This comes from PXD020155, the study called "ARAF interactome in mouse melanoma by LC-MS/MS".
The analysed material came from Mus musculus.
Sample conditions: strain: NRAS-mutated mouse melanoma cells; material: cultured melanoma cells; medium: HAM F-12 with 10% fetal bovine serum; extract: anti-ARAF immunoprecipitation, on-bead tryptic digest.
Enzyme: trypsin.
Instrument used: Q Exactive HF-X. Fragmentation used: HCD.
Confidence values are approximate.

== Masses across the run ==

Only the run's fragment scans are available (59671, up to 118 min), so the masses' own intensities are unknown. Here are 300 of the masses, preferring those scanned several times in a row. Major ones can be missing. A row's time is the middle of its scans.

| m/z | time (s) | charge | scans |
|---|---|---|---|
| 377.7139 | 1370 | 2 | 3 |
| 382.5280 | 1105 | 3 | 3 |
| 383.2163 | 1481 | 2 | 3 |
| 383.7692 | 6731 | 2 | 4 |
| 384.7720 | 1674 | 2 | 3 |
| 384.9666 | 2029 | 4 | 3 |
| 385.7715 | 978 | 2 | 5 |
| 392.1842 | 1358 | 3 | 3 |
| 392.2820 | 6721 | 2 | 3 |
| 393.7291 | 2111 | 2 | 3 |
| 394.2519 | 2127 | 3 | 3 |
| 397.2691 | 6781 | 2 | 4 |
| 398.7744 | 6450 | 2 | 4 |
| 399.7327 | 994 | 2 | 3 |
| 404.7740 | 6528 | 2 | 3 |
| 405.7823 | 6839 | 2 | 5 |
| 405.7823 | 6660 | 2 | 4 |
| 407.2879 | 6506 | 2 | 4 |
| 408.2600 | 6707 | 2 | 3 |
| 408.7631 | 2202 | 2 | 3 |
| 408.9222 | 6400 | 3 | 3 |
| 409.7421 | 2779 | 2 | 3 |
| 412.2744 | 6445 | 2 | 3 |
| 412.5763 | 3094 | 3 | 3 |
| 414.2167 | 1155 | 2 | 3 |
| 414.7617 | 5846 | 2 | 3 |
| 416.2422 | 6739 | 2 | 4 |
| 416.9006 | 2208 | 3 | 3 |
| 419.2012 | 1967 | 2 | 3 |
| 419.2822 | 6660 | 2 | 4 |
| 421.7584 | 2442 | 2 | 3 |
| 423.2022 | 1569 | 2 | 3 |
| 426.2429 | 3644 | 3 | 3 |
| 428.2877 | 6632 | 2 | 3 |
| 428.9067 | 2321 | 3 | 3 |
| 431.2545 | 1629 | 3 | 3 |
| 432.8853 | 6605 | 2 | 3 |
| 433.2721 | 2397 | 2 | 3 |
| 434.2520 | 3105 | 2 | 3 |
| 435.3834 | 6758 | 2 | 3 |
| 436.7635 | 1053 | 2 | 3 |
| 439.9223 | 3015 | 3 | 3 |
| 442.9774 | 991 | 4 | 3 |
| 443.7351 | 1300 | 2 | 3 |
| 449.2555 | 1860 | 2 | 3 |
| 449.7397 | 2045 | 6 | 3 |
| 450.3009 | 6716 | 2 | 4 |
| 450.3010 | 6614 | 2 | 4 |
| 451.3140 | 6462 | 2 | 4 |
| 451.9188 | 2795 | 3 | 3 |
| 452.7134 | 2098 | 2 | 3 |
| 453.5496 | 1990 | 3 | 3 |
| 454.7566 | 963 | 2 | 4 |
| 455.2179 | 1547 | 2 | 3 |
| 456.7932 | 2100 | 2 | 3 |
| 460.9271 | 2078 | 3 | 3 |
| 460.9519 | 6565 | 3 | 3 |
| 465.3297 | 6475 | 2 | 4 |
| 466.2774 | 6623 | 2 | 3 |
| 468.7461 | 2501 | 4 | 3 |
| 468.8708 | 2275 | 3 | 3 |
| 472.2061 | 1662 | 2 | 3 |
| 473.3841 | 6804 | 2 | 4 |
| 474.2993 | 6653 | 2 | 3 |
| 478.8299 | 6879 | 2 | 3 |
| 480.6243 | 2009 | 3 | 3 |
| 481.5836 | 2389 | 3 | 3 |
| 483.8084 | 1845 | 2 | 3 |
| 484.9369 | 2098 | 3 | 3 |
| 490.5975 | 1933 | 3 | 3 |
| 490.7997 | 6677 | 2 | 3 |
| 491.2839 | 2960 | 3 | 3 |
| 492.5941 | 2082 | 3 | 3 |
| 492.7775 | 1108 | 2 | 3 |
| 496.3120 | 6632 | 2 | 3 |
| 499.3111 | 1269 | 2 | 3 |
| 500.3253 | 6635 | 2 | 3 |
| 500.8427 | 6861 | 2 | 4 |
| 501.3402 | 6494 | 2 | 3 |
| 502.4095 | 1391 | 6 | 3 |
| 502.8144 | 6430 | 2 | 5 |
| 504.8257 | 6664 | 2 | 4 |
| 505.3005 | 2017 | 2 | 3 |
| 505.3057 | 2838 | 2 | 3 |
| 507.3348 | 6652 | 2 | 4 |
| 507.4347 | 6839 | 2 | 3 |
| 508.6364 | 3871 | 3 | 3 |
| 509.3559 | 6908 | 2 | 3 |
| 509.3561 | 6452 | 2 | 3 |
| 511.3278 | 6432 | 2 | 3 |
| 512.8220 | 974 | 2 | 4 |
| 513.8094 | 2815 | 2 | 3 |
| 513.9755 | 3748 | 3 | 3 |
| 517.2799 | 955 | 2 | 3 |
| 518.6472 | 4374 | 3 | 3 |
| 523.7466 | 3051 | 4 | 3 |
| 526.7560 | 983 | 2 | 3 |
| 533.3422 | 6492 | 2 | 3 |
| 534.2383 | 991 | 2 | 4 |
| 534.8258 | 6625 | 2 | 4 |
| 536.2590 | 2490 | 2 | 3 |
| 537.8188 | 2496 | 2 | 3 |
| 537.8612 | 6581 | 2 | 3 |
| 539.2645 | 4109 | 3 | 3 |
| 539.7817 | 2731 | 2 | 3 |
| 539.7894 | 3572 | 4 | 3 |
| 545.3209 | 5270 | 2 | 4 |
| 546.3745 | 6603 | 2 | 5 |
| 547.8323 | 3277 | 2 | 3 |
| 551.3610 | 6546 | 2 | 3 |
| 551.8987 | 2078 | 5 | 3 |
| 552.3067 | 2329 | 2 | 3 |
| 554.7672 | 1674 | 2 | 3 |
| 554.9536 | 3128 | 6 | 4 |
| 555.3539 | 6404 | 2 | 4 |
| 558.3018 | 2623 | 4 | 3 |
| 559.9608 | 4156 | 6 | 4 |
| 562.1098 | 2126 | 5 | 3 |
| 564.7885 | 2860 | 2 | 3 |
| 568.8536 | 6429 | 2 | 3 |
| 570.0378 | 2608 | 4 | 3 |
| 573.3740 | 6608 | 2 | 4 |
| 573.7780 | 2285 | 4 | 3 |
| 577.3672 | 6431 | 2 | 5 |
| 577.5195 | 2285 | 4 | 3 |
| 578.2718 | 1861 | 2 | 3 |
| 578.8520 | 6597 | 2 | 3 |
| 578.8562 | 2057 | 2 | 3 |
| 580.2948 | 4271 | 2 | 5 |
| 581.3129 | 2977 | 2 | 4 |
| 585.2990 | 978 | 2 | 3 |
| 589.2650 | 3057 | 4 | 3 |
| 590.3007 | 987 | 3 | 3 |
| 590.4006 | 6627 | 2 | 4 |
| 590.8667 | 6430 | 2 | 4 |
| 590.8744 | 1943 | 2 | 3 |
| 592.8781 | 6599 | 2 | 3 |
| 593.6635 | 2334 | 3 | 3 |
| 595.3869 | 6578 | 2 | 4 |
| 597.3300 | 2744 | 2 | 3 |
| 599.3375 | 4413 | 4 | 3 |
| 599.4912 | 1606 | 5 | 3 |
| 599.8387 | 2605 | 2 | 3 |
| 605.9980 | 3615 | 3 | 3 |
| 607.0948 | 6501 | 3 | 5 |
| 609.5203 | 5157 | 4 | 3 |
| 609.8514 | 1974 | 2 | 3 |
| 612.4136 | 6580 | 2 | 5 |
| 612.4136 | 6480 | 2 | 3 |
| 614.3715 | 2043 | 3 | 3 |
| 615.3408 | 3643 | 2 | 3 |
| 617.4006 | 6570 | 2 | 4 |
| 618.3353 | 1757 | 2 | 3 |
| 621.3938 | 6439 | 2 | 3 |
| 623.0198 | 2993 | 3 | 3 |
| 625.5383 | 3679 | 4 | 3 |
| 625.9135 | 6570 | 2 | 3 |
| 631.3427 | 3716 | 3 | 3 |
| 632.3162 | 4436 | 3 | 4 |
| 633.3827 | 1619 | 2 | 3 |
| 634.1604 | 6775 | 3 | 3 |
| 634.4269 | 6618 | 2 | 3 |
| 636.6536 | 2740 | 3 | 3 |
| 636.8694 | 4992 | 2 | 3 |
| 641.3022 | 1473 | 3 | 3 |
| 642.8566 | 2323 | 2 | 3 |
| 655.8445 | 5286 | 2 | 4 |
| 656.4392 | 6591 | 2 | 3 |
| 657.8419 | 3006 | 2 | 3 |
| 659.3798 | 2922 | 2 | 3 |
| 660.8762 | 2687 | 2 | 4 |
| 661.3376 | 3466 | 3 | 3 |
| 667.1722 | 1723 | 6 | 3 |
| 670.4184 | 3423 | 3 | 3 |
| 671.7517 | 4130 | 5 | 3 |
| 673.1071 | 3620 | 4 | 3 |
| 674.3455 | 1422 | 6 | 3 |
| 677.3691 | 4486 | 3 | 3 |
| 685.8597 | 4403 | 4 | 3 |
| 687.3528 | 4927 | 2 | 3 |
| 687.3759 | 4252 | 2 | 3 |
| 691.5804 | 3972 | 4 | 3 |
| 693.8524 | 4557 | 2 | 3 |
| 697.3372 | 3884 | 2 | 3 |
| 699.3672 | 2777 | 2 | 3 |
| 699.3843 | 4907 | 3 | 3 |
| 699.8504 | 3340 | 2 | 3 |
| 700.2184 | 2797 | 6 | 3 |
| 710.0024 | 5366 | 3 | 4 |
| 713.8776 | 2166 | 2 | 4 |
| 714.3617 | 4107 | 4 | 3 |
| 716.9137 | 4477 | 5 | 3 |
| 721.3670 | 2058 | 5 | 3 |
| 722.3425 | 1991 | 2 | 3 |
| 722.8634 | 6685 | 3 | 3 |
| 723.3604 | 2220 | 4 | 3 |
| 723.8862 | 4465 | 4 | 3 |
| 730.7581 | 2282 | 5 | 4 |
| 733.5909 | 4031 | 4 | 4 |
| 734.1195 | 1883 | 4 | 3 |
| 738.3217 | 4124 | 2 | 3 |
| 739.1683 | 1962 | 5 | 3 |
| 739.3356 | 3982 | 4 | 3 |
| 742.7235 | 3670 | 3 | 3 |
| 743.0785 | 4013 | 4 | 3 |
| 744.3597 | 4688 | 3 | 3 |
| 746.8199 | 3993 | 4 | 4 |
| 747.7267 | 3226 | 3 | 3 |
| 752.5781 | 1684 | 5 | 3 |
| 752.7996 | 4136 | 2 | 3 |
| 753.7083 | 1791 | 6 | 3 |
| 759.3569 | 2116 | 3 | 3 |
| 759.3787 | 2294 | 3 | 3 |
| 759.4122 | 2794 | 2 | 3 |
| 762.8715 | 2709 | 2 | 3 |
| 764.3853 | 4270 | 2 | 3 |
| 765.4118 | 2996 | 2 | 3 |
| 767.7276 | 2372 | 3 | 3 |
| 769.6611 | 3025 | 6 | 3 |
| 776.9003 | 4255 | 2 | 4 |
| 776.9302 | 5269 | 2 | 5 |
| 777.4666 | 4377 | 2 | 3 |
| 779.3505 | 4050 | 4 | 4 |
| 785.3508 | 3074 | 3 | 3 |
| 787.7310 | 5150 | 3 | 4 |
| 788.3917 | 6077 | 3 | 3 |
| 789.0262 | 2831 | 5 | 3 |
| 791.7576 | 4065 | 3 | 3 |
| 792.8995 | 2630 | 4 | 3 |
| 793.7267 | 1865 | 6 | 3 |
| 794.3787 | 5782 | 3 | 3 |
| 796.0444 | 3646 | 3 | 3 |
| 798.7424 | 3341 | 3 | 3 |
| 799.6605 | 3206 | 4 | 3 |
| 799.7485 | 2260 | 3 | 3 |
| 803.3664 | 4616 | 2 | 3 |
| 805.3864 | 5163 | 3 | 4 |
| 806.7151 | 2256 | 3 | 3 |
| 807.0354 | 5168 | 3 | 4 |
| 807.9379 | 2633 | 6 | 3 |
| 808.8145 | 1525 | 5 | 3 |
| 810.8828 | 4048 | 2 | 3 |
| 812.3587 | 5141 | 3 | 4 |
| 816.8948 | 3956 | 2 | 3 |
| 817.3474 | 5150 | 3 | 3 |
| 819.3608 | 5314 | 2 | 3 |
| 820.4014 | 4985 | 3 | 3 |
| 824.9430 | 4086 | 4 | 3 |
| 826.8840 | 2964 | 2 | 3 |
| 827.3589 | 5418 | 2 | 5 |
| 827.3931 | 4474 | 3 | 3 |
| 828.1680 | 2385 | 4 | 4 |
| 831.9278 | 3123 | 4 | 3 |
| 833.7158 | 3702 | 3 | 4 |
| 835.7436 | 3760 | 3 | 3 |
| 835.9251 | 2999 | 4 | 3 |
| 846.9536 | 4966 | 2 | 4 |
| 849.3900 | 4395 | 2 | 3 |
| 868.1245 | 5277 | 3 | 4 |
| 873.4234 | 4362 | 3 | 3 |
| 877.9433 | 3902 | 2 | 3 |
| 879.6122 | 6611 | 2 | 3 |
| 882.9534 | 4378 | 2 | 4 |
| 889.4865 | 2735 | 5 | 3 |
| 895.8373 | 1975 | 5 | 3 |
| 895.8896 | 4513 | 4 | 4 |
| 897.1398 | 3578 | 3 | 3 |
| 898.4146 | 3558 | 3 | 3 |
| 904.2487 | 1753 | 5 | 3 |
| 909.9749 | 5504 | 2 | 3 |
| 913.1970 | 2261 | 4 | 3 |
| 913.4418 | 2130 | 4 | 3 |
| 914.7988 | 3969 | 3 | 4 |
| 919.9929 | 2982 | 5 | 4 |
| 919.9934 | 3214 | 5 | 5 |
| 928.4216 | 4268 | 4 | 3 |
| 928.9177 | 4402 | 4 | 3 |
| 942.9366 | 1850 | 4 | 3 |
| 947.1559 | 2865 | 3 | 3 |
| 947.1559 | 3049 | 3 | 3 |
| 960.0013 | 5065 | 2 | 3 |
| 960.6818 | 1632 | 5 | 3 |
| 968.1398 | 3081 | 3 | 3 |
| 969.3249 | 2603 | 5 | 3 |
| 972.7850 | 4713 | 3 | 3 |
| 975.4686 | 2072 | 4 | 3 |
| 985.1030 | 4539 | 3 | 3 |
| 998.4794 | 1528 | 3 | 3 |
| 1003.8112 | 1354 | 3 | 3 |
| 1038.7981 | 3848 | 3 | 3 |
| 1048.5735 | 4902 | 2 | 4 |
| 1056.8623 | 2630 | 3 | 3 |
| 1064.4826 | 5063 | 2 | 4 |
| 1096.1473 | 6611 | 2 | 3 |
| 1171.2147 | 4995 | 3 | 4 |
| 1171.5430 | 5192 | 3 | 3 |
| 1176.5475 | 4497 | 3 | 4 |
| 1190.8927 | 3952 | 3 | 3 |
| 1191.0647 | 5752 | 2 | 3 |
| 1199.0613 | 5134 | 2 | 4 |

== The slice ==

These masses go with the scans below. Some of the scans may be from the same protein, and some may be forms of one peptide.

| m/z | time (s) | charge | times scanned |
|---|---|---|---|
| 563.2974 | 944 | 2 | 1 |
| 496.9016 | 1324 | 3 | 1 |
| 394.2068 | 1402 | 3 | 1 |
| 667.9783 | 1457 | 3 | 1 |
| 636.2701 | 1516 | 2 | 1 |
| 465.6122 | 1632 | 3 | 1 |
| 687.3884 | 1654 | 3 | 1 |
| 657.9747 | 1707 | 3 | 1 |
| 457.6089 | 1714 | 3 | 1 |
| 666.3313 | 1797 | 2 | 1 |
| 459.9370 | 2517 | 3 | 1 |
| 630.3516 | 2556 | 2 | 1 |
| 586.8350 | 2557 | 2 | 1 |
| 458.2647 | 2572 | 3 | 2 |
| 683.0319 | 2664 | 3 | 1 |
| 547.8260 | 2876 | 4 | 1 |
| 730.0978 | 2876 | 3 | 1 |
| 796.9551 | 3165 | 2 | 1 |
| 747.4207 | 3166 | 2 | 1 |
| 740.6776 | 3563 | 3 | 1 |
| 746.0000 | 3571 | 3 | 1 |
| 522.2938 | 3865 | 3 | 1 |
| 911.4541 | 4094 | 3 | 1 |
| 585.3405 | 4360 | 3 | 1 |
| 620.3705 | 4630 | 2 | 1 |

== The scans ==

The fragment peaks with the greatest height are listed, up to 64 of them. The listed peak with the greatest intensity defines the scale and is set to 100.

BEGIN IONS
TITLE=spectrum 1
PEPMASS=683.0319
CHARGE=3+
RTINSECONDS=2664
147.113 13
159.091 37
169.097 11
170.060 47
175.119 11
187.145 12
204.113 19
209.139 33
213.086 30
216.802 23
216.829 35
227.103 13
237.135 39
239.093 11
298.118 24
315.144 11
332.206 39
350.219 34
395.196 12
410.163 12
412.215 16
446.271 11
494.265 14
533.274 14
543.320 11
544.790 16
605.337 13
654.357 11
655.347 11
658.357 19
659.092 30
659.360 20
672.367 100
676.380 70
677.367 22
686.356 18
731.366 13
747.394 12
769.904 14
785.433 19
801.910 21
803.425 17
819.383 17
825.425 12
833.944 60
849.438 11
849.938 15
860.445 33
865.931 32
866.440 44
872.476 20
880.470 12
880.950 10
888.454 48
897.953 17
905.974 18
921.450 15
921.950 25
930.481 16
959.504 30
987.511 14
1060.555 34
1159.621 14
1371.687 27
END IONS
Explained peaks:
147.11  y1
446.27  y4
672.37  y6
872.48  y8
959.50  y9
1060.56  y10
1159.62  y11
1371.69  y13
686.36  y13^2
849.44  y17^2
905.97  y18^2
237.14  b2
350.22  b3
605.34  b6
676.38  b7
888.45  b9
987.51  b10
494.27  b10^2
544.79  b11^2
654.36  y6-H2O
655.35  y6-NH3
332.21  b3-H2O
658.36  b7-H2O
209.14  a2
677.37  parent-NH3^3
169.10  internal PA
213.09  internal PD
227.10  internal PE
412.22  internal PEGK
849.94  y17^2+i
Sequences that fit:
* HVLPASAPDVTSSLPEGKNK: almost certain, 99%

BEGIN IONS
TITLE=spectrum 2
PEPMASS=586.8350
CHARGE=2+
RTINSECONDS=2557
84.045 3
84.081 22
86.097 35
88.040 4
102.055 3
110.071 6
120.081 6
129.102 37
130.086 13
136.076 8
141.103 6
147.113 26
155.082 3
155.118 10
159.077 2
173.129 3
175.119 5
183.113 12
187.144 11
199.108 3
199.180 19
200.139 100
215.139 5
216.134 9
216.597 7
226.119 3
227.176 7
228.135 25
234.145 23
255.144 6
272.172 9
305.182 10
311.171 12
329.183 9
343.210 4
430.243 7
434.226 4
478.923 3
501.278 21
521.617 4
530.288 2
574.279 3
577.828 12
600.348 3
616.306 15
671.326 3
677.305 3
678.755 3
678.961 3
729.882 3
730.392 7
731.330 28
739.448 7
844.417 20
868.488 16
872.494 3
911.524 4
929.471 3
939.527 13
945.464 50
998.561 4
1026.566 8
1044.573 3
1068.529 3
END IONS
Explained peaks:
147.11  y1
234.15  y2
305.18  y3
434.23  y4
677.31  y6
227.18  b2
739.45  b6
868.49  b7
939.53  b8
1026.57  b9
129.10  y1-H2O
130.09  y1-NH3
216.13  y2-H2O
929.47  y8-NH3
199.18  a2
998.56  a9
577.83  parent-H2O^2
84.05  imm E-H2O
84.08  imm K-NH3
86.10  imm L/I
102.06  imm E
Sequences that fit:
* LILRNEEASK: almost certain, 99%

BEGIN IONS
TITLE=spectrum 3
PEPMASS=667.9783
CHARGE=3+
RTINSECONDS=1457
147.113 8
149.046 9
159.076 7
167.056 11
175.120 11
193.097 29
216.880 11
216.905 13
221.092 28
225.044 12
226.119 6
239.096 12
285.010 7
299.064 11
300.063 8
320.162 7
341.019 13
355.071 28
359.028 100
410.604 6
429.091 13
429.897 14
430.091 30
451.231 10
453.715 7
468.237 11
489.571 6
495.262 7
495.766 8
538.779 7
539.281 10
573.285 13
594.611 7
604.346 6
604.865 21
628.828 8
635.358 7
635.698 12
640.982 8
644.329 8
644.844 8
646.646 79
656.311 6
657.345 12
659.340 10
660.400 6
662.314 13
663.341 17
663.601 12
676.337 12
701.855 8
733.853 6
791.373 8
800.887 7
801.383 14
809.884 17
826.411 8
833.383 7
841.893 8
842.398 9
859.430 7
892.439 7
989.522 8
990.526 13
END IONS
Explained peaks:
175.12  y1
451.23  y3
226.12  y3^2
676.34  y12^2
733.85  y13^2
791.37  y14^2
841.89  y15^2
221.09  b2
320.16  b3
833.38  y15-NH3^2
193.10  a2
842.40  y15^2+i
Sequences that fit:
* GYVTDDGQGMGR(+14.02)GSRP(+15.99)YR: less likely, 20%
* GYVTDDGQGM(+15.99)GR(+14.02)GSRPYR: less likely, 10%
* GYVTDDGQGM(+15.99)GRGSR(+14.02)PYR: less likely, 10%
* anything else: about even, 60%
Same sequence; the site is what is uncertain.

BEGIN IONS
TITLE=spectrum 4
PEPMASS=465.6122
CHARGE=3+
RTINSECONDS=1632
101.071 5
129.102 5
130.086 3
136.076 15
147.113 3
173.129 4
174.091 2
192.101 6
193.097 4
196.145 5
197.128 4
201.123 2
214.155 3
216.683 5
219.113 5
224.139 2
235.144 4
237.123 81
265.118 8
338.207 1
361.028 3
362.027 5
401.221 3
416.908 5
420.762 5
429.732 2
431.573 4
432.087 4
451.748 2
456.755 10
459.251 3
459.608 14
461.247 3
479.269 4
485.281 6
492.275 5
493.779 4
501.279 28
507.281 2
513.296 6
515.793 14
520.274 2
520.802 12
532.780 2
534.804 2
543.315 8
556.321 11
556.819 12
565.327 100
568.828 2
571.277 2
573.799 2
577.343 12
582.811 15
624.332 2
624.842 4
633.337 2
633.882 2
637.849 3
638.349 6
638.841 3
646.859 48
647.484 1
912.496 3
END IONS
Explained peaks:
147.11  y1
420.76  y7^2
485.28  y8^2
520.80  y9^2
577.34  y10^2
633.88  y11^2
129.10  y1-H2O
130.09  y1-NH3
568.83  y10-NH3^2
224.14  b2-H2O
338.21  b3-NH3
101.07  a1
214.16  a2
459.61  parent-H2O^3
Sequences that fit:
* QLLAEGINRPRK: highly likely, 90%

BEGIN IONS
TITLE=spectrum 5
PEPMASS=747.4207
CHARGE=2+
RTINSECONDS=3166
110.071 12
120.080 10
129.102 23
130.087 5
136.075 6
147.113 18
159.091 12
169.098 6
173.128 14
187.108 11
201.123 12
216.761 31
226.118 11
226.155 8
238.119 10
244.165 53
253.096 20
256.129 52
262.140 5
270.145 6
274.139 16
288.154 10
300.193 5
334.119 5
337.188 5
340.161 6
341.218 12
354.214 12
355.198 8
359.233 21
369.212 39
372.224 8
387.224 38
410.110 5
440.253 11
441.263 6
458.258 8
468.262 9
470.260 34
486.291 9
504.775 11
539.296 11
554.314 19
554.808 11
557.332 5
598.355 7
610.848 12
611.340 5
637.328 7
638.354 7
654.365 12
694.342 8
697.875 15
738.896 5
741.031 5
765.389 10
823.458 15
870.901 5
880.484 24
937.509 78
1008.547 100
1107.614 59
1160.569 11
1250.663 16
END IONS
Explained peaks:
147.11  y1
244.17  y2
470.26  y4
598.36  y5
823.46  y7
880.48  y8
937.51  y9
1008.55  y10
504.78  y10^2
1107.61  y11
554.31  y11^2
610.85  y12^2
654.37  y13^2
697.88  y14^2
187.11  b2
274.14  b3
387.22  b4
486.29  b5
557.33  b6
1250.66  b13
129.10  y1-H2O
130.09  y1-NH3
226.16  y2-H2O
355.20  y3-H2O
169.10  b2-H2O
256.13  b3-H2O
369.21  b4-H2O
738.90  parent-NH3^2
173.13  internal SI-CO
201.12  internal SI
226.12  internal PQ
270.15  internal SSI-H2O
288.15  internal SSI
300.19  internal SIV
340.16  internal GGPQ
341.22  internal IVAG
354.21  internal PQK
Sequences that fit:
* VSSIVAGGPQKPEPK: almost certain, 99%

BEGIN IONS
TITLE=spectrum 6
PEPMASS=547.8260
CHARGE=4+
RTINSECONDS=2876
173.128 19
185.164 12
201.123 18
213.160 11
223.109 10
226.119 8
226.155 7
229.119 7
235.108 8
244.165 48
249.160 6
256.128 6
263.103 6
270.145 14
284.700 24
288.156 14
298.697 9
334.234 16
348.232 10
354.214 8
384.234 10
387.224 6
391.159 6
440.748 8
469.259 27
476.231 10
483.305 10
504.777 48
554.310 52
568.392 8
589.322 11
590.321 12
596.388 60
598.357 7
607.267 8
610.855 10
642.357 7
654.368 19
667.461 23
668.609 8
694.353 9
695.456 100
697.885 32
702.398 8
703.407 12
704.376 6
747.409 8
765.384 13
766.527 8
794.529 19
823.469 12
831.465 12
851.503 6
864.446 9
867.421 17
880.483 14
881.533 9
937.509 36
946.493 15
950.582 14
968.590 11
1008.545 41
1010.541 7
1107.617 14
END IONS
Relative to scan 5, the neutral mass is about 694.45 Da heavier. Shared peaks include scan 5's y9, y10, y10^2, y11, y11^2, y12^2, y13^2 and y14^2. Shifted by that mass: that scan's b3 to 968.59 (b9 here).
Explained peaks:
244.17  y2
598.36  y5
823.47  y7
880.48  y8
440.75  y8^2
937.51  y9
469.26  y9^2
1008.55  y10
504.78  y10^2
1107.62  y11
554.31  y11^2
610.86  y12^2
654.37  y13^2
697.89  y14^2
384.23  b3
483.31  b4
596.39  b5
298.70  b5^2
695.46  b6
348.23  b6^2
794.53  b7
968.59  b9
226.16  y2-H2O
950.58  b9-H2O
851.50  b17-NH3^2
568.39  a5
667.46  a6
766.53  a7
173.13  internal SI-CO
185.16  internal VL-CO
201.12  internal SI
213.16  internal VL
226.12  internal PQ
270.15  internal SSI-H2O
288.16  internal SSI
354.21  internal PQK
387.22  internal VSSI
Sequences that fit:
* VQRVLVVSSIVAGGPQKPEPK: almost certain, 99%

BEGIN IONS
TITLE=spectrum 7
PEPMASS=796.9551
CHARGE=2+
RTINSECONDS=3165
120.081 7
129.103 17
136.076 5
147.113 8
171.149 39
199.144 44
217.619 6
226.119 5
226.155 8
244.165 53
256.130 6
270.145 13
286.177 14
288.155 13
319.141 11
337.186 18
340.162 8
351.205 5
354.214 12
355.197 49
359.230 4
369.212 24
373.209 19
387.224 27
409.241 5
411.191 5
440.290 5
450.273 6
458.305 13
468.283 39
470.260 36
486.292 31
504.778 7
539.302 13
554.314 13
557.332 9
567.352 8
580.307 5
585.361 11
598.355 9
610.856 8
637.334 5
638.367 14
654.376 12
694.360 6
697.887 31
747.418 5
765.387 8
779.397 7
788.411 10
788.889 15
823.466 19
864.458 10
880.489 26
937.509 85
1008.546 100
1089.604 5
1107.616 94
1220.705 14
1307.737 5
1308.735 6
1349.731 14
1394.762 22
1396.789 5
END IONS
Relative to scan 5, this peptide measures about 99.07 Da heavier. Shared peaks include that scan's y8, y9, y10, y10^2, y11, y11^2, y13^2 and y14^2. Moved by the same mass: that scan's b2 to 286.18 (b3 here), b3 to 373.21 (b4 here), b4 to 486.29 (b5 here), b5 to 585.36 (b6 here), b13 to 1349.73 (b14 here).
Explained peaks:
147.11  y1
244.17  y2
470.26  y4
598.36  y5
823.47  y7
880.49  y8
937.51  y9
1008.55  y10
504.78  y10^2
1107.62  y11
554.31  y11^2
1307.74  y13
654.38  y13^2
1394.76  y14
697.89  y14^2
747.42  y15^2
199.14  b2
286.18  b3
373.21  b4
486.29  b5
585.36  b6
1220.71  b13
610.86  b13^2
1349.73  b14
129.10  y1-H2O
226.16  y2-H2O
1089.60  y11-H2O
355.20  b4-H2O
468.28  b5-H2O
567.35  b6-H2O
171.15  a2
226.12  internal PQ
270.15  internal SSI-H2O
288.16  internal SSI
340.16  internal GGPQ
354.21  internal PQK
387.22  internal VSSI
580.31  internal PQKPE
1308.74  y13+i
Sequences that fit:
* VVSSIVAGGPQKPEPK: almost certain, 99%

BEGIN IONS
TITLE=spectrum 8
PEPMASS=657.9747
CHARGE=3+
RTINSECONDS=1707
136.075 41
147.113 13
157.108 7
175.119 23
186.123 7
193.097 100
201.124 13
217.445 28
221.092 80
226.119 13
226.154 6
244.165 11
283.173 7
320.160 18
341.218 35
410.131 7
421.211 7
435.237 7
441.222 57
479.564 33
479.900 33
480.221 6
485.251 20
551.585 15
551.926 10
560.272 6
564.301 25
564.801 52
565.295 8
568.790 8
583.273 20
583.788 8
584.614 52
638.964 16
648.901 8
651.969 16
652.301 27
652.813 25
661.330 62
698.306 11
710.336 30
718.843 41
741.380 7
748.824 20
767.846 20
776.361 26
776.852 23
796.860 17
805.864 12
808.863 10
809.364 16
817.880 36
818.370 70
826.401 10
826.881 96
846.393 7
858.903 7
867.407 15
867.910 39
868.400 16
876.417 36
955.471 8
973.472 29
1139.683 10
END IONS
Explained peaks:
175.12  y1
435.24  y3
568.79  y10^2
661.33  y12^2
718.84  y13^2
776.36  y14^2
826.88  y15^2
876.42  y16^2
584.61  y16^3
638.96  y17^3
221.09  b2
320.16  b3
421.21  b4
157.11  y1-H2O
560.27  y10-NH3^2
652.81  y12-NH3^2
710.34  y13-NH3^2
767.85  y14-NH3^2
818.37  y15-NH3^2
867.41  y16-H2O^2
867.91  y16-NH3^2
808.86  b16-H2O^2
809.36  b16-NH3^2
193.10  a2
651.97  parent-H2O^3
652.30  parent-NH3^3
201.12  internal VT
136.08  imm Y
Sequences that fit:
* GYVTDDGQGMGRGSRPYR: almost certain, 99%

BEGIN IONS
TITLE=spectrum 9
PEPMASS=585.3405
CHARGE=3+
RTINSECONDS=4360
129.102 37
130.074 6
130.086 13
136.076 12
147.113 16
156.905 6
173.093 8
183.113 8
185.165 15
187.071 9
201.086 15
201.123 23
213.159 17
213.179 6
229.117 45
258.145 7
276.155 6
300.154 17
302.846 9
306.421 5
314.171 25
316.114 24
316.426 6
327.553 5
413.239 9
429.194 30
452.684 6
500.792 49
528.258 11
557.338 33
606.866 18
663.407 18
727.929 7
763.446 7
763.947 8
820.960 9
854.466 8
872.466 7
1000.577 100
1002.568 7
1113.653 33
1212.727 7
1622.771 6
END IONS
Explained peaks:
147.11  y1
276.16  y2
1000.58  y9
500.79  y9^2
1113.65  y10
557.34  y10^2
1212.73  y11
606.87  y11^2
663.41  y12^2
727.93  y13^2
763.45  y14^2
820.96  y15^2
229.12  b2
300.15  b3
429.19  b4
129.10  y1-H2O
130.09  y1-NH3
258.15  y2-H2O
201.12  a2
173.09  internal AE-CO
185.17  internal LV-CO
187.07  internal DA
201.09  internal AE
213.16  internal LV
314.17  internal AEL
316.11  internal DAE
413.24  internal AELV
763.95  y14^2+i
Sequences that fit:
* IDAELVLPTIRSAVEK: almost certain, 99%

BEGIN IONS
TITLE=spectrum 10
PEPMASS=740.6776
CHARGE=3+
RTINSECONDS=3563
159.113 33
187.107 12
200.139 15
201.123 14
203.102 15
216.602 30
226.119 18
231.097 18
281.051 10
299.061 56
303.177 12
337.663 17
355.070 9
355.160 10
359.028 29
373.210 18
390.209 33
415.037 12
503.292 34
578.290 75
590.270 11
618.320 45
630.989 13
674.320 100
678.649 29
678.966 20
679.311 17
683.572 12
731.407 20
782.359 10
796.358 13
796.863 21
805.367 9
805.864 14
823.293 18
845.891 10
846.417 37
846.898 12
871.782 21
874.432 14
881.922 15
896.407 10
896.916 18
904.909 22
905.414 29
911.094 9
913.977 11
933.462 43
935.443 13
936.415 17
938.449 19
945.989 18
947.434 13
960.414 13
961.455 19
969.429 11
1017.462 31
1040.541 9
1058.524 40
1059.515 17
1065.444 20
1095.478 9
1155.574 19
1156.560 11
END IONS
Explained peaks:
674.32  y6
337.66  y6^2
874.43  y8
961.46  y9
1058.52  y10
1155.57  y11
578.29  y11^2
904.91  y16^2
1017.46  y18^2
187.11  b2
1065.44  b9
960.41  y17-NH3^2
159.11  a2
355.16  internal PQE
905.41  y16^2+i
Sequences that fit:
* SVPQEEEIMPPSSLPSNNSR with a sodium ion in place of a proton (+21.982 Da); the site is not settled: about even, 40%
* anything else: about even, 60%

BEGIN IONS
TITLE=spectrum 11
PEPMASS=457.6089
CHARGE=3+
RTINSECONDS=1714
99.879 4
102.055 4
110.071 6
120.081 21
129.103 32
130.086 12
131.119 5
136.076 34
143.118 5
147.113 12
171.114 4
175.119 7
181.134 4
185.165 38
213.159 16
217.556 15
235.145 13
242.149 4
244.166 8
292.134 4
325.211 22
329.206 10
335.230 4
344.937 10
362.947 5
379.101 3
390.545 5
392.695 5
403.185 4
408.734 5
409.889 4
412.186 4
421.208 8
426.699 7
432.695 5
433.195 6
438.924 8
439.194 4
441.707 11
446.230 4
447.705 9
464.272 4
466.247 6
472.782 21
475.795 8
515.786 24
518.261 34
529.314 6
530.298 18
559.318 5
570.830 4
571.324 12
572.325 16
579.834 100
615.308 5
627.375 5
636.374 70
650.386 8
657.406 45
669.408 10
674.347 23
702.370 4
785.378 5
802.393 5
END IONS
Explained peaks:
147.11  y1
472.78  y8^2
530.30  y9^2
579.83  y10^2
636.37  y11^2
213.16  b2
129.10  y1-H2O
130.09  y1-NH3
464.27  y8-NH3^2
570.83  y10-H2O^2
571.32  y10-NH3^2
627.38  y11-H2O^2
185.17  a2
102.06  imm E
Sequences that fit:
* VLVDVERGRTVK: highly likely, 90%

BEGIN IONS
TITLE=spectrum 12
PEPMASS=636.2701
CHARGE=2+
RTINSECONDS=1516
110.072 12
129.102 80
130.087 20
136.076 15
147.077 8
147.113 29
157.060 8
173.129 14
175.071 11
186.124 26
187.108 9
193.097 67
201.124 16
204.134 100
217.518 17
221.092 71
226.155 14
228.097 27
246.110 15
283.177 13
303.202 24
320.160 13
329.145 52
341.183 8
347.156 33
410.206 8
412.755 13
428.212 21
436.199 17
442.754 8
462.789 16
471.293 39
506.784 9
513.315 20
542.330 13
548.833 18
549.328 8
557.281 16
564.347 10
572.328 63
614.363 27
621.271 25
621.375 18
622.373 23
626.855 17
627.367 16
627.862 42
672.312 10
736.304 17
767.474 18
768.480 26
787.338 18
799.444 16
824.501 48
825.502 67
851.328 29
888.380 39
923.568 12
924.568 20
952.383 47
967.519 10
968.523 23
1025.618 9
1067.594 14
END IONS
Explained peaks:
436.20  y4
621.27  y6
736.30  y7
851.33  y8
952.38  y9
221.09  b2
320.16  b3
557.28  y6-CH4SO
787.34  y8-CH4SO
888.38  y9-CH4SO
193.10  a2
136.08  imm Y
Sequences that fit:
* GYVTDDGQGM(+15.99)GR: almost certain, 99%
Probably mixed in: SSATVGPKAPAVGK, charge 2, m/z 635.36; its peaks: y1 147.11, b2 175.07, y2 204.13, b3 246.11, y3 303.20, b4 347.16, y5 471.29, y6 542.33, y8 767.47, y9 824.50, y10 923.57, b11 967.52

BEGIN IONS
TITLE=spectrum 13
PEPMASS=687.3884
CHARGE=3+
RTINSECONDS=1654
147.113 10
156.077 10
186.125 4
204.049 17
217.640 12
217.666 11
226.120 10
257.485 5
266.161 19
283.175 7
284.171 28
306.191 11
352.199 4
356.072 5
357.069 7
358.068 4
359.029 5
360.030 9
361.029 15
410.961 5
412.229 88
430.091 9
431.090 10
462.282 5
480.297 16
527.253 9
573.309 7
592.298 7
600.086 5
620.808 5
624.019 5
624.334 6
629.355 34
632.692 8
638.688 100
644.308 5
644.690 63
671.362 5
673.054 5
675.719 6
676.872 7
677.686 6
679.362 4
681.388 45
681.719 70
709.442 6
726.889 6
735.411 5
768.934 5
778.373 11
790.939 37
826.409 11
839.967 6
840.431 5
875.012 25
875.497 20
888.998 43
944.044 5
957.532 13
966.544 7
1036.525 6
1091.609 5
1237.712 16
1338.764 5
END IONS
Explained peaks:
147.11  y1
284.17  y2
480.30  y4
709.44  y6
1237.71  y10
676.87  y11^2
306.19  b5^2
412.23  b7^2
726.89  b12^2
790.94  b13^2
889.00  b15^2
957.53  b16^2
266.16  y2-H2O
462.28  y4-H2O
681.39  parent-H2O^3
681.72  parent-NH3^3
Sequences that fit:
* AIRRNPDTQWITKPVHK: almost certain, 99%

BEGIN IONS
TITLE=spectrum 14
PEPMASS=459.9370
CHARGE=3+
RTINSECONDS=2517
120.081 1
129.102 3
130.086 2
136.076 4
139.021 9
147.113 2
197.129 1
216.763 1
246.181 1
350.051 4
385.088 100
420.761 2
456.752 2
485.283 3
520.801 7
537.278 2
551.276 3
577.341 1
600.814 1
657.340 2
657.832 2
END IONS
Compared with scan 4, the neutral mass is about 17.03 Da lighter. Shared peaks include that scan's y1, y7^2, y8^2, y9^2 and y10^2.
Explained peaks:
147.11  y1
420.76  y7^2
485.28  y8^2
520.80  y9^2
577.34  y10^2
129.10  y1-H2O
130.09  y1-NH3
197.13  a2
Sequences that fit:
* (-17.03)-QLLAEGINRPRK: highly likely, 90%

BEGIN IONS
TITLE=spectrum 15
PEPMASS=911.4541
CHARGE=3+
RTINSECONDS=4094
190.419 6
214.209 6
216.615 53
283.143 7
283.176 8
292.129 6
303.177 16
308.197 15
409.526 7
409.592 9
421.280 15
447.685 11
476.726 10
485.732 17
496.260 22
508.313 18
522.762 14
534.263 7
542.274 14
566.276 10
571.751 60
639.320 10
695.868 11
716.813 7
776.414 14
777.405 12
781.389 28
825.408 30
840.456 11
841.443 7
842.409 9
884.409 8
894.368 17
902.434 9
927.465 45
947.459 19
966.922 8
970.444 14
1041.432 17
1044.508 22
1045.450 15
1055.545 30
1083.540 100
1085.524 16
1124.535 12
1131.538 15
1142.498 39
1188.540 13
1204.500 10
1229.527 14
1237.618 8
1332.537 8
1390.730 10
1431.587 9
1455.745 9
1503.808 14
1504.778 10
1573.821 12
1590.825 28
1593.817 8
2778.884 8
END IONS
Explained peaks:
496.26  y4
781.39  y7
1045.45  y9
1142.50  y10
571.75  y10^2
1229.53  y11
825.41  y15^2
842.41  b7
970.44  b8
485.73  b8^2
1083.54  b9
542.27  b9^2
639.32  b11^2
1390.73  b12
695.87  b12^2
1503.81  b13
1590.83  b14
947.46  y9-H3PO4
1044.51  y10-H3PO4
522.76  y10-H3PO4^2
1131.54  y11-H3PO4
566.28  y11-H3PO4^2
776.41  y15-H3PO4^2
476.73  b8-H2O^2
1573.82  b14-NH3
1055.55  a9
308.20  internal LPP
421.28  internal LPPL
508.31  internal PPLLS
Sequences that fit:
* QDLRAEEQLPPLLSPPS(+79.97)PSTPHSR: highly likely, 85%
* anything else: less likely, 15%

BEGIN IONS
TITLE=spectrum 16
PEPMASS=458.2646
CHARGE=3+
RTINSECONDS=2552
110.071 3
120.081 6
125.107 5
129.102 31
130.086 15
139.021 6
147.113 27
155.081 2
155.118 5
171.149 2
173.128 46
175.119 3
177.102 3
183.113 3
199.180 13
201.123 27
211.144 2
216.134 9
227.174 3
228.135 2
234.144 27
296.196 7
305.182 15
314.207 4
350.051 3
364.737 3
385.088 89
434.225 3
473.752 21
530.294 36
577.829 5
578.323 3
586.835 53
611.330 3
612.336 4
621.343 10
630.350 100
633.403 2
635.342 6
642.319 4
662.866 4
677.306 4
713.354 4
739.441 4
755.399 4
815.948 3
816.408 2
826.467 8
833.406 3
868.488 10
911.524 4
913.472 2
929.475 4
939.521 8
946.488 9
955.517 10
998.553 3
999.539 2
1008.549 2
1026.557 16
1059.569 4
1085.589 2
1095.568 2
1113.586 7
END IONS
Relative to scan 2, the neutral mass is about 200.12 Da heavier. Shared peaks include that scan's y1, y2, y3, y4 and y6.
Explained peaks:
147.11  y1
234.14  y2
305.18  y3
434.23  y4
677.31  y6
833.41  y7
946.49  y8
473.75  y8^2
1059.57  y9
530.29  y9^2
586.84  y10^2
630.35  y11^2
201.12  b2
314.21  b3
129.10  y1-H2O
130.09  y1-NH3
216.13  y2-H2O
929.48  y8-NH3
577.83  y10-H2O^2
578.32  y10-NH3^2
621.34  y11-H2O^2
183.11  b2-H2O
296.20  b3-H2O
173.13  a2
199.18  internal LI-CO
227.17  internal LI
Sequences that fit:
* LSLILRNEEASK: almost certain, 99%

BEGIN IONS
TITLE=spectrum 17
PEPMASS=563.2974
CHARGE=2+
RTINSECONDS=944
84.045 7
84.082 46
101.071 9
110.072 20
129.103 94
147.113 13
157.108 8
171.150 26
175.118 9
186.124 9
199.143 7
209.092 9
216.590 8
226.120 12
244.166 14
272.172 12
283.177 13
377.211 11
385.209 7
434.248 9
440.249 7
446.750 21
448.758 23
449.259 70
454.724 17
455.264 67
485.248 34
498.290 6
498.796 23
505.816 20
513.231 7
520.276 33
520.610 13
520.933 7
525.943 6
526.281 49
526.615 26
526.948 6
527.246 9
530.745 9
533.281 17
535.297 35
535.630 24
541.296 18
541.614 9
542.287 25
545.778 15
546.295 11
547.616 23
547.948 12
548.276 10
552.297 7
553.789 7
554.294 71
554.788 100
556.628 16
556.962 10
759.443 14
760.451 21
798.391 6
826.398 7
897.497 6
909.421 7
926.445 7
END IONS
Explained peaks:
175.12  y1
272.17  y2
455.26  y7^2
157.11  y1-H2O
446.75  y7-NH3^2
554.29  parent-H2O^2
554.79  parent-NH3^2
Sequences that fit:
* TDNRPRNPR: highly likely, 90%

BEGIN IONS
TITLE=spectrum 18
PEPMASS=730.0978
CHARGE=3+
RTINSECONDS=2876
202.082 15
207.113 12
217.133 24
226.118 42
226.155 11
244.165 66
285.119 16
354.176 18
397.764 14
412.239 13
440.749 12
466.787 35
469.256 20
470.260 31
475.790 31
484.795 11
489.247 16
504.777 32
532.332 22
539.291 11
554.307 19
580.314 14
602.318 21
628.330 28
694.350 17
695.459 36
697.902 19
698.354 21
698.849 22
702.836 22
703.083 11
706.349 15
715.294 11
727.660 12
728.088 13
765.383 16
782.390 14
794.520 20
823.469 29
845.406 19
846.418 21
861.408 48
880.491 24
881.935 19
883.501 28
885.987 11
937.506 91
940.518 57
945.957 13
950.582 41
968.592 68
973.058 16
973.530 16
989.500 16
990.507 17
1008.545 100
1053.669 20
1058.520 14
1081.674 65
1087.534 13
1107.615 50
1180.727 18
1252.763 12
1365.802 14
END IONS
Same neutral mass as scan 6, at another charge and at about the same time. Recurring here: that scan's y8, y8^2, y9, y9^2, y10, y10^2, y11 and y11^2.
Explained peaks:
244.17  y2
470.26  y4
823.47  y7
412.24  y7^2
880.49  y8
440.75  y8^2
937.51  y9
469.26  y9^2
1008.55  y10
504.78  y10^2
1107.62  y11
554.31  y11^2
695.46  b6
794.52  b7
397.76  b7^2
968.59  b9
484.80  b9^2
1081.67  b10
1180.73  b11
1365.80  b14
973.06  b19^2
226.16  y2-H2O
950.58  b9-H2O
475.79  b9-H2O^2
532.33  b10-H2O^2
1053.67  a10
226.12  internal PQ
Sequences that fit:
* VQRVLVVSSIVAGGPQKPEPK: almost certain, 99%

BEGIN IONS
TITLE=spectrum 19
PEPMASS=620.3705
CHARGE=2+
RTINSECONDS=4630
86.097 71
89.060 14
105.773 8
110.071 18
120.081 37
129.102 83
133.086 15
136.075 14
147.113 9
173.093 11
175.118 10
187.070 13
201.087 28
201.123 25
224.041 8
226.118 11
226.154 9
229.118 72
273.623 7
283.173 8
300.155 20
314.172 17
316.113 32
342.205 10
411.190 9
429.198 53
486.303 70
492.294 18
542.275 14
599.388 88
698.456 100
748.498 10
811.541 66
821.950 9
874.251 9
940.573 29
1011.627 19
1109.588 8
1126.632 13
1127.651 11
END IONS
Against scan 9, the neutral mass is about 514.27 Da lighter. Recurring here: that scan's b2, b3 and b4. Moved by the same mass: scan 9's y9 to 486.30 (y4 here), y10 to 599.39 (y5 here), y11 to 698.46 (y6 here).
Explained peaks:
175.12  y1
486.30  y4
599.39  y5
698.46  y6
811.54  y7
940.57  y8
1011.63  y9
1126.63  y10
229.12  b2
300.16  b3
429.20  b4
542.28  b5
411.19  b4-H2O
201.12  a2
173.09  internal AE-CO
187.07  internal DA
201.09  internal AE
314.17  internal AEL
316.11  internal DAE
342.21  internal ELV
86.10  imm L/I
Sequences that fit:
* IDAELVLPTIR: almost certain, 99%

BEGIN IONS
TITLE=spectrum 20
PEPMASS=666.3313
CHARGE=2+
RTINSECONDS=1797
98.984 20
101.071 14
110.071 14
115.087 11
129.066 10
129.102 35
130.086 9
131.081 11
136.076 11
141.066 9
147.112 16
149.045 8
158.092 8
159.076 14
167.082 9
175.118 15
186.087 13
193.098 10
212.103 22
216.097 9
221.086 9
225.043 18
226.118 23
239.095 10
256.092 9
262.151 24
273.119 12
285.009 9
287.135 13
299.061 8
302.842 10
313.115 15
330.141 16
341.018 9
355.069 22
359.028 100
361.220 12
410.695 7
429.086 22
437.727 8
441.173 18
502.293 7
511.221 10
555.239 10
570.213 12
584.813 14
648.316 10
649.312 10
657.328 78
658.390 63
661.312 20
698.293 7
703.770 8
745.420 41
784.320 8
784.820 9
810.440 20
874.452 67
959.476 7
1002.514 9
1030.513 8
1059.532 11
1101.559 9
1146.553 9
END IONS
Explained peaks:
175.12  y1
262.15  y2
361.22  y3
658.39  y6
745.42  y7
874.45  y8
437.73  y8^2
1002.51  y9
1059.53  y10
1146.55  y11
186.09  b2
273.12  b3
330.14  b4
256.09  b3-NH3
313.12  b4-NH3
441.17  b5-NH3
570.21  b6-NH3
101.07  a1
158.09  a2
657.33  parent-H2O^2
Sequences that fit:
* QGSGQESPSLVSR: more likely than not, 75%
* anything else: less likely, 25%

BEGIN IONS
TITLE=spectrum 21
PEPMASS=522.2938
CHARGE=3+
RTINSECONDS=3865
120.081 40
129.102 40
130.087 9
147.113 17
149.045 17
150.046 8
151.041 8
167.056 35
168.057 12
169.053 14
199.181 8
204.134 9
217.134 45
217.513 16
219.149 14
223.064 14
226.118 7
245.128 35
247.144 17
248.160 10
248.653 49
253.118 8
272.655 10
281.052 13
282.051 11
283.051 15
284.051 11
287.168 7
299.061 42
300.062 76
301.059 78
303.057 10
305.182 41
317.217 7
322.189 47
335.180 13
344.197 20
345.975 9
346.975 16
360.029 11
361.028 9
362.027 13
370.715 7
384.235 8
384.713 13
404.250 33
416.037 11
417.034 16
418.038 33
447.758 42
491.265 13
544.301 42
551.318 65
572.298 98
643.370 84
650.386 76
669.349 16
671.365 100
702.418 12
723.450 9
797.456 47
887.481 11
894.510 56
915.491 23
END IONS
Explained peaks:
147.11  y1
248.16  y2
305.18  y3
404.25  y4
551.32  y5
650.39  y6
797.46  y7
894.51  y8
447.76  y8^2
384.24  b3
572.30  b5
671.37  b6
384.71  b7^2
915.49  b8
129.10  y1-H2O
130.09  y1-NH3
287.17  y3-H2O
544.30  a5
643.37  a6
217.13  internal PF-CO
219.15  internal FV-CO
245.13  internal PF
247.14  internal FV
344.20  internal VPF
491.27  internal PFVF
120.08  imm F
Sequences that fit:
* VQRGMVPFVFVGTK: almost certain, 99%

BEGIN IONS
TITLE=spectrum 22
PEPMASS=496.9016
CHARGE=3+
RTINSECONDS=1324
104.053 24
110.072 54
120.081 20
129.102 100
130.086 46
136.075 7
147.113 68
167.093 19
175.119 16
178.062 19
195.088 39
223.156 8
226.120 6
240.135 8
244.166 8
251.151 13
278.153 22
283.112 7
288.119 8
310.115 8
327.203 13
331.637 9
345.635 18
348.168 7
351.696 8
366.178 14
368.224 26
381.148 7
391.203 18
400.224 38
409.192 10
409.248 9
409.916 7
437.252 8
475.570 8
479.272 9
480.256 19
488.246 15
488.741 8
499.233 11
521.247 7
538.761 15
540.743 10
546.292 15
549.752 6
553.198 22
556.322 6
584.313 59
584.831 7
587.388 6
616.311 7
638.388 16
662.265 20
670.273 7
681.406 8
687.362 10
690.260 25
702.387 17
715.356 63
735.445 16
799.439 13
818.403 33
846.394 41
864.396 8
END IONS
Explained peaks:
147.11  y1
391.20  y3
702.39  y6
351.70  y6^2
799.44  y7
400.22  y7^2
195.09  b2
310.12  b3
381.15  b4
553.20  b6
690.26  b7
345.64  b7^2
499.23  b10^2
549.75  b11^2
129.10  y1-H2O
130.09  y1-NH3
327.20  y3-CH4SO
638.39  y6-CH4SO
735.45  y7-CH4SO
368.22  y7-CH4SO^2
540.74  b11-H2O^2
167.09  a2
662.27  a7
475.57  parent-CH4SO^3
409.25  internal PPIT
104.05  imm M
110.07  imm H
Sequences that fit:
* GHDAGDHPPITPM(+15.99)K: almost certain, 99%

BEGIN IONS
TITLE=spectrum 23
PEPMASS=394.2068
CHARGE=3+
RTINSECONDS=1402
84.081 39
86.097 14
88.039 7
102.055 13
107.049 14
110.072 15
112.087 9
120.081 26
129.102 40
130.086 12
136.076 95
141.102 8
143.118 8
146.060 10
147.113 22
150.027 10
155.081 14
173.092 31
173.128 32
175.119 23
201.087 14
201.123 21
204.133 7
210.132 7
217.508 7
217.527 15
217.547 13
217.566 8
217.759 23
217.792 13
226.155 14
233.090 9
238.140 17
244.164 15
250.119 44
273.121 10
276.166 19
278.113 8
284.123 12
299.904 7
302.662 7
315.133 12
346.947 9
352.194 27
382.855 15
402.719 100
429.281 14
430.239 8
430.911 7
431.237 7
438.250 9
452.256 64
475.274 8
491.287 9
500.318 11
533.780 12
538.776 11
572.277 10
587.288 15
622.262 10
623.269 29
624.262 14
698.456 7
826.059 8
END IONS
Explained peaks:
175.12  y1
475.27  y4
238.14  y4^2
302.66  y5^2
352.19  y6^2
402.72  y7^2
452.26  y8^2
533.78  y9^2
278.11  b2
587.29  y5-NH3
250.12  a2
102.06  imm E
112.09  imm R-NH3
136.08  imm Y
Sequences that fit:
* NYVTVESGRR: almost certain, 99%

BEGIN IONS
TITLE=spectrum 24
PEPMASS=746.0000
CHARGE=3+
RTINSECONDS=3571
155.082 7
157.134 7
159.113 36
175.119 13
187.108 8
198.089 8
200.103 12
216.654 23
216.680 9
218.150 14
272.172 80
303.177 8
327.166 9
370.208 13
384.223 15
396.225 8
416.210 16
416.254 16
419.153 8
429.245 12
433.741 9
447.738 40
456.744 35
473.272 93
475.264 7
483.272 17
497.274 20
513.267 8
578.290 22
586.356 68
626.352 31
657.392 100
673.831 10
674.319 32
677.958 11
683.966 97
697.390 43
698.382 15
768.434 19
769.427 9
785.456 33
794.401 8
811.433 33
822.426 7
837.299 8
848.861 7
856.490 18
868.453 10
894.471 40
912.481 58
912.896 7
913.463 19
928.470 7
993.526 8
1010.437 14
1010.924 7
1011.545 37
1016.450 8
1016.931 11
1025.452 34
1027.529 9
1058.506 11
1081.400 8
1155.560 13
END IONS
Explained peaks:
175.12  y1
674.32  y6
1058.51  y10
1155.56  y11
578.29  y11^2
912.90  y16^2
1025.45  y18^2
683.97  y18^3
187.11  b2
837.30  b7
1081.40  b9
1016.45  y18-H2O^2
1016.93  y18-NH3^2
159.11  a2
Sequences that fit:
* SVPQEEEIMPPSSLPSNNSR, carrying a calcium ion in place of two protons (+37.947 Da) at an undetermined site: about even, 40%
* anything else: about even, 60%

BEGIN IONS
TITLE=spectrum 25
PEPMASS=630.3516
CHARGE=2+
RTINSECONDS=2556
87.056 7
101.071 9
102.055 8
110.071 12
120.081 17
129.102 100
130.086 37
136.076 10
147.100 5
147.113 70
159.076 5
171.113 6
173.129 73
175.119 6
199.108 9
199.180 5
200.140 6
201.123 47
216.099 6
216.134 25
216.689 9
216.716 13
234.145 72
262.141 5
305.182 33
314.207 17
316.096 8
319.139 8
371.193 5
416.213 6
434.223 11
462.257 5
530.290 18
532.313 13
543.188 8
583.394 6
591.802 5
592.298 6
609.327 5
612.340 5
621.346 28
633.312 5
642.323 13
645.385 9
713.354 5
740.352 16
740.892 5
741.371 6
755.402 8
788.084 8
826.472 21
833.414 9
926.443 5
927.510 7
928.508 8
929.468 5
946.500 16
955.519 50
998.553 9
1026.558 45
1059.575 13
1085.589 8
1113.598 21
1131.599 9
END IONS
Compared with scan 2, this peptide measures about 87.03 Da heavier. The peaks in common include that scan's y1, y2, y3 and y4. Moved by the same mass: that scan's b2 to 314.21 (b3 here), b6 to 826.47 (b7 here), b7 to 955.52 (b8 here), b8 to 1026.56 (b9 here), b9 to 1113.60 (b10 here).
Explained peaks:
147.11  y1
234.15  y2
305.18  y3
434.22  y4
833.41  y7
946.50  y8
1059.58  y9
530.29  y9^2
201.12  b2
314.21  b3
583.39  b5
826.47  b7
955.52  b8
1026.56  b9
1113.60  b10
129.10  y1-H2O
130.09  y1-NH3
216.13  y2-H2O
416.21  y4-H2O
929.47  y8-NH3
173.13  a2
1085.59  a10
621.35  parent-H2O^2
159.08  internal AS
87.06  imm N
102.06  imm E
Sequences that fit:
* SLILRNEEASK: almost certain, 99%

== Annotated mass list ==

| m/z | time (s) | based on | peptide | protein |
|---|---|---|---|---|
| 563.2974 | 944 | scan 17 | TDNRPRNPR | Fmr1 |
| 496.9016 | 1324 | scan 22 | GHDAGDHPPITPM(+15.99)K | Top3b |
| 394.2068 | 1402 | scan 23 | NYVTVESGRR | Top3b |
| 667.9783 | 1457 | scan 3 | GYVTDDGQGMGR(+14.02)GSRP(+15.99)YR (only a guess) | Fmr1, if the peptide is right |
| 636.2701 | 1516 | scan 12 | GYVTDDGQGM(+15.99)GR | Fmr1 |
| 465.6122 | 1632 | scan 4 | QLLAEGINRPRK | Top3b |
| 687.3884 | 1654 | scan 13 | AIRRNPDTQWITKPVHK | Rpl15 |
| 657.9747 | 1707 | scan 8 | GYVTDDGQGMGRGSRPYR | Fmr1 |
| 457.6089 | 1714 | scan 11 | VLVDVERGRTVK | Snrnp70 |
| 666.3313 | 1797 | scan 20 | QGSGQESPSLVSR (uncertain) | - |
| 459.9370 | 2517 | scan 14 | (-17.03)-QLLAEGINRPRK | Top3b |
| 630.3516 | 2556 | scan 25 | SLILRNEEASK | Fmr1 |
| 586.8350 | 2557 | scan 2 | LILRNEEASK | Fmr1 |
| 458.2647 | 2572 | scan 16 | LSLILRNEEASK | Fmr1 |
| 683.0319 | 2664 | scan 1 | HVLPASAPDVTSSLPEGKNK | Mprip |
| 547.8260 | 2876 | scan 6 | VQRVLVVSSIVAGGPQKPEPK | Fmr1 |
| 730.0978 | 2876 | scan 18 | VQRVLVVSSIVAGGPQKPEPK | Fmr1 |
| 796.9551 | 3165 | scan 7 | VVSSIVAGGPQKPEPK | Fmr1 |
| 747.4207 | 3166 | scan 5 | VSSIVAGGPQKPEPK | Fmr1 |
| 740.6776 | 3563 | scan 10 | SVPQEEEIMPPSSLPSNNSR plus a sodium ion in place of a proton (+21.982 Da), site not determined (only a guess) | Fmr1, if the peptide is right |
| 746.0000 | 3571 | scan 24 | SVPQEEEIMPPSSLPSNNSR with a calcium ion in place of two protons (+37.947 Da) (unlocalised) (only a guess) | Fmr1, if the peptide is right |
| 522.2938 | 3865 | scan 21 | VQRGMVPFVFVGTK | a variant or close relative of Fmr1 |
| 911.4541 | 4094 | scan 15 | QDLRAEEQLPPLLSPPS(+79.97)PSTPHSR | Mprip |
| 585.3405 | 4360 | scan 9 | IDAELVLPTIRSAVEK | Top3b |
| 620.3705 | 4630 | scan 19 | IDAELVLPTIR | Top3b |

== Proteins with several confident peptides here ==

- Scans 1 and 15: 2 peptides of Myosin phosphatase Rho-interacting protein (Mprip, P97434). These scans cover residues 276-299 and 480-499 of its 1024 residues.
- Scans 2, 5, 6, 7, 8, 12, 16, 17, 18, 21 and 25: 10 peptides of Fragile X messenger ribonucleoprotein 1 (Fmr1, P35922) or of its close relatives. Scans 3, 10 and 24 may belong here too.
- Scans 4, 9, 14, 19, 22 and 23: 5 peptides of DNA topoisomerase 3-beta-1 (Top3b, Q9Z321). These scans cover residues 369-394, 525-534 and 551-566 of its 862 residues.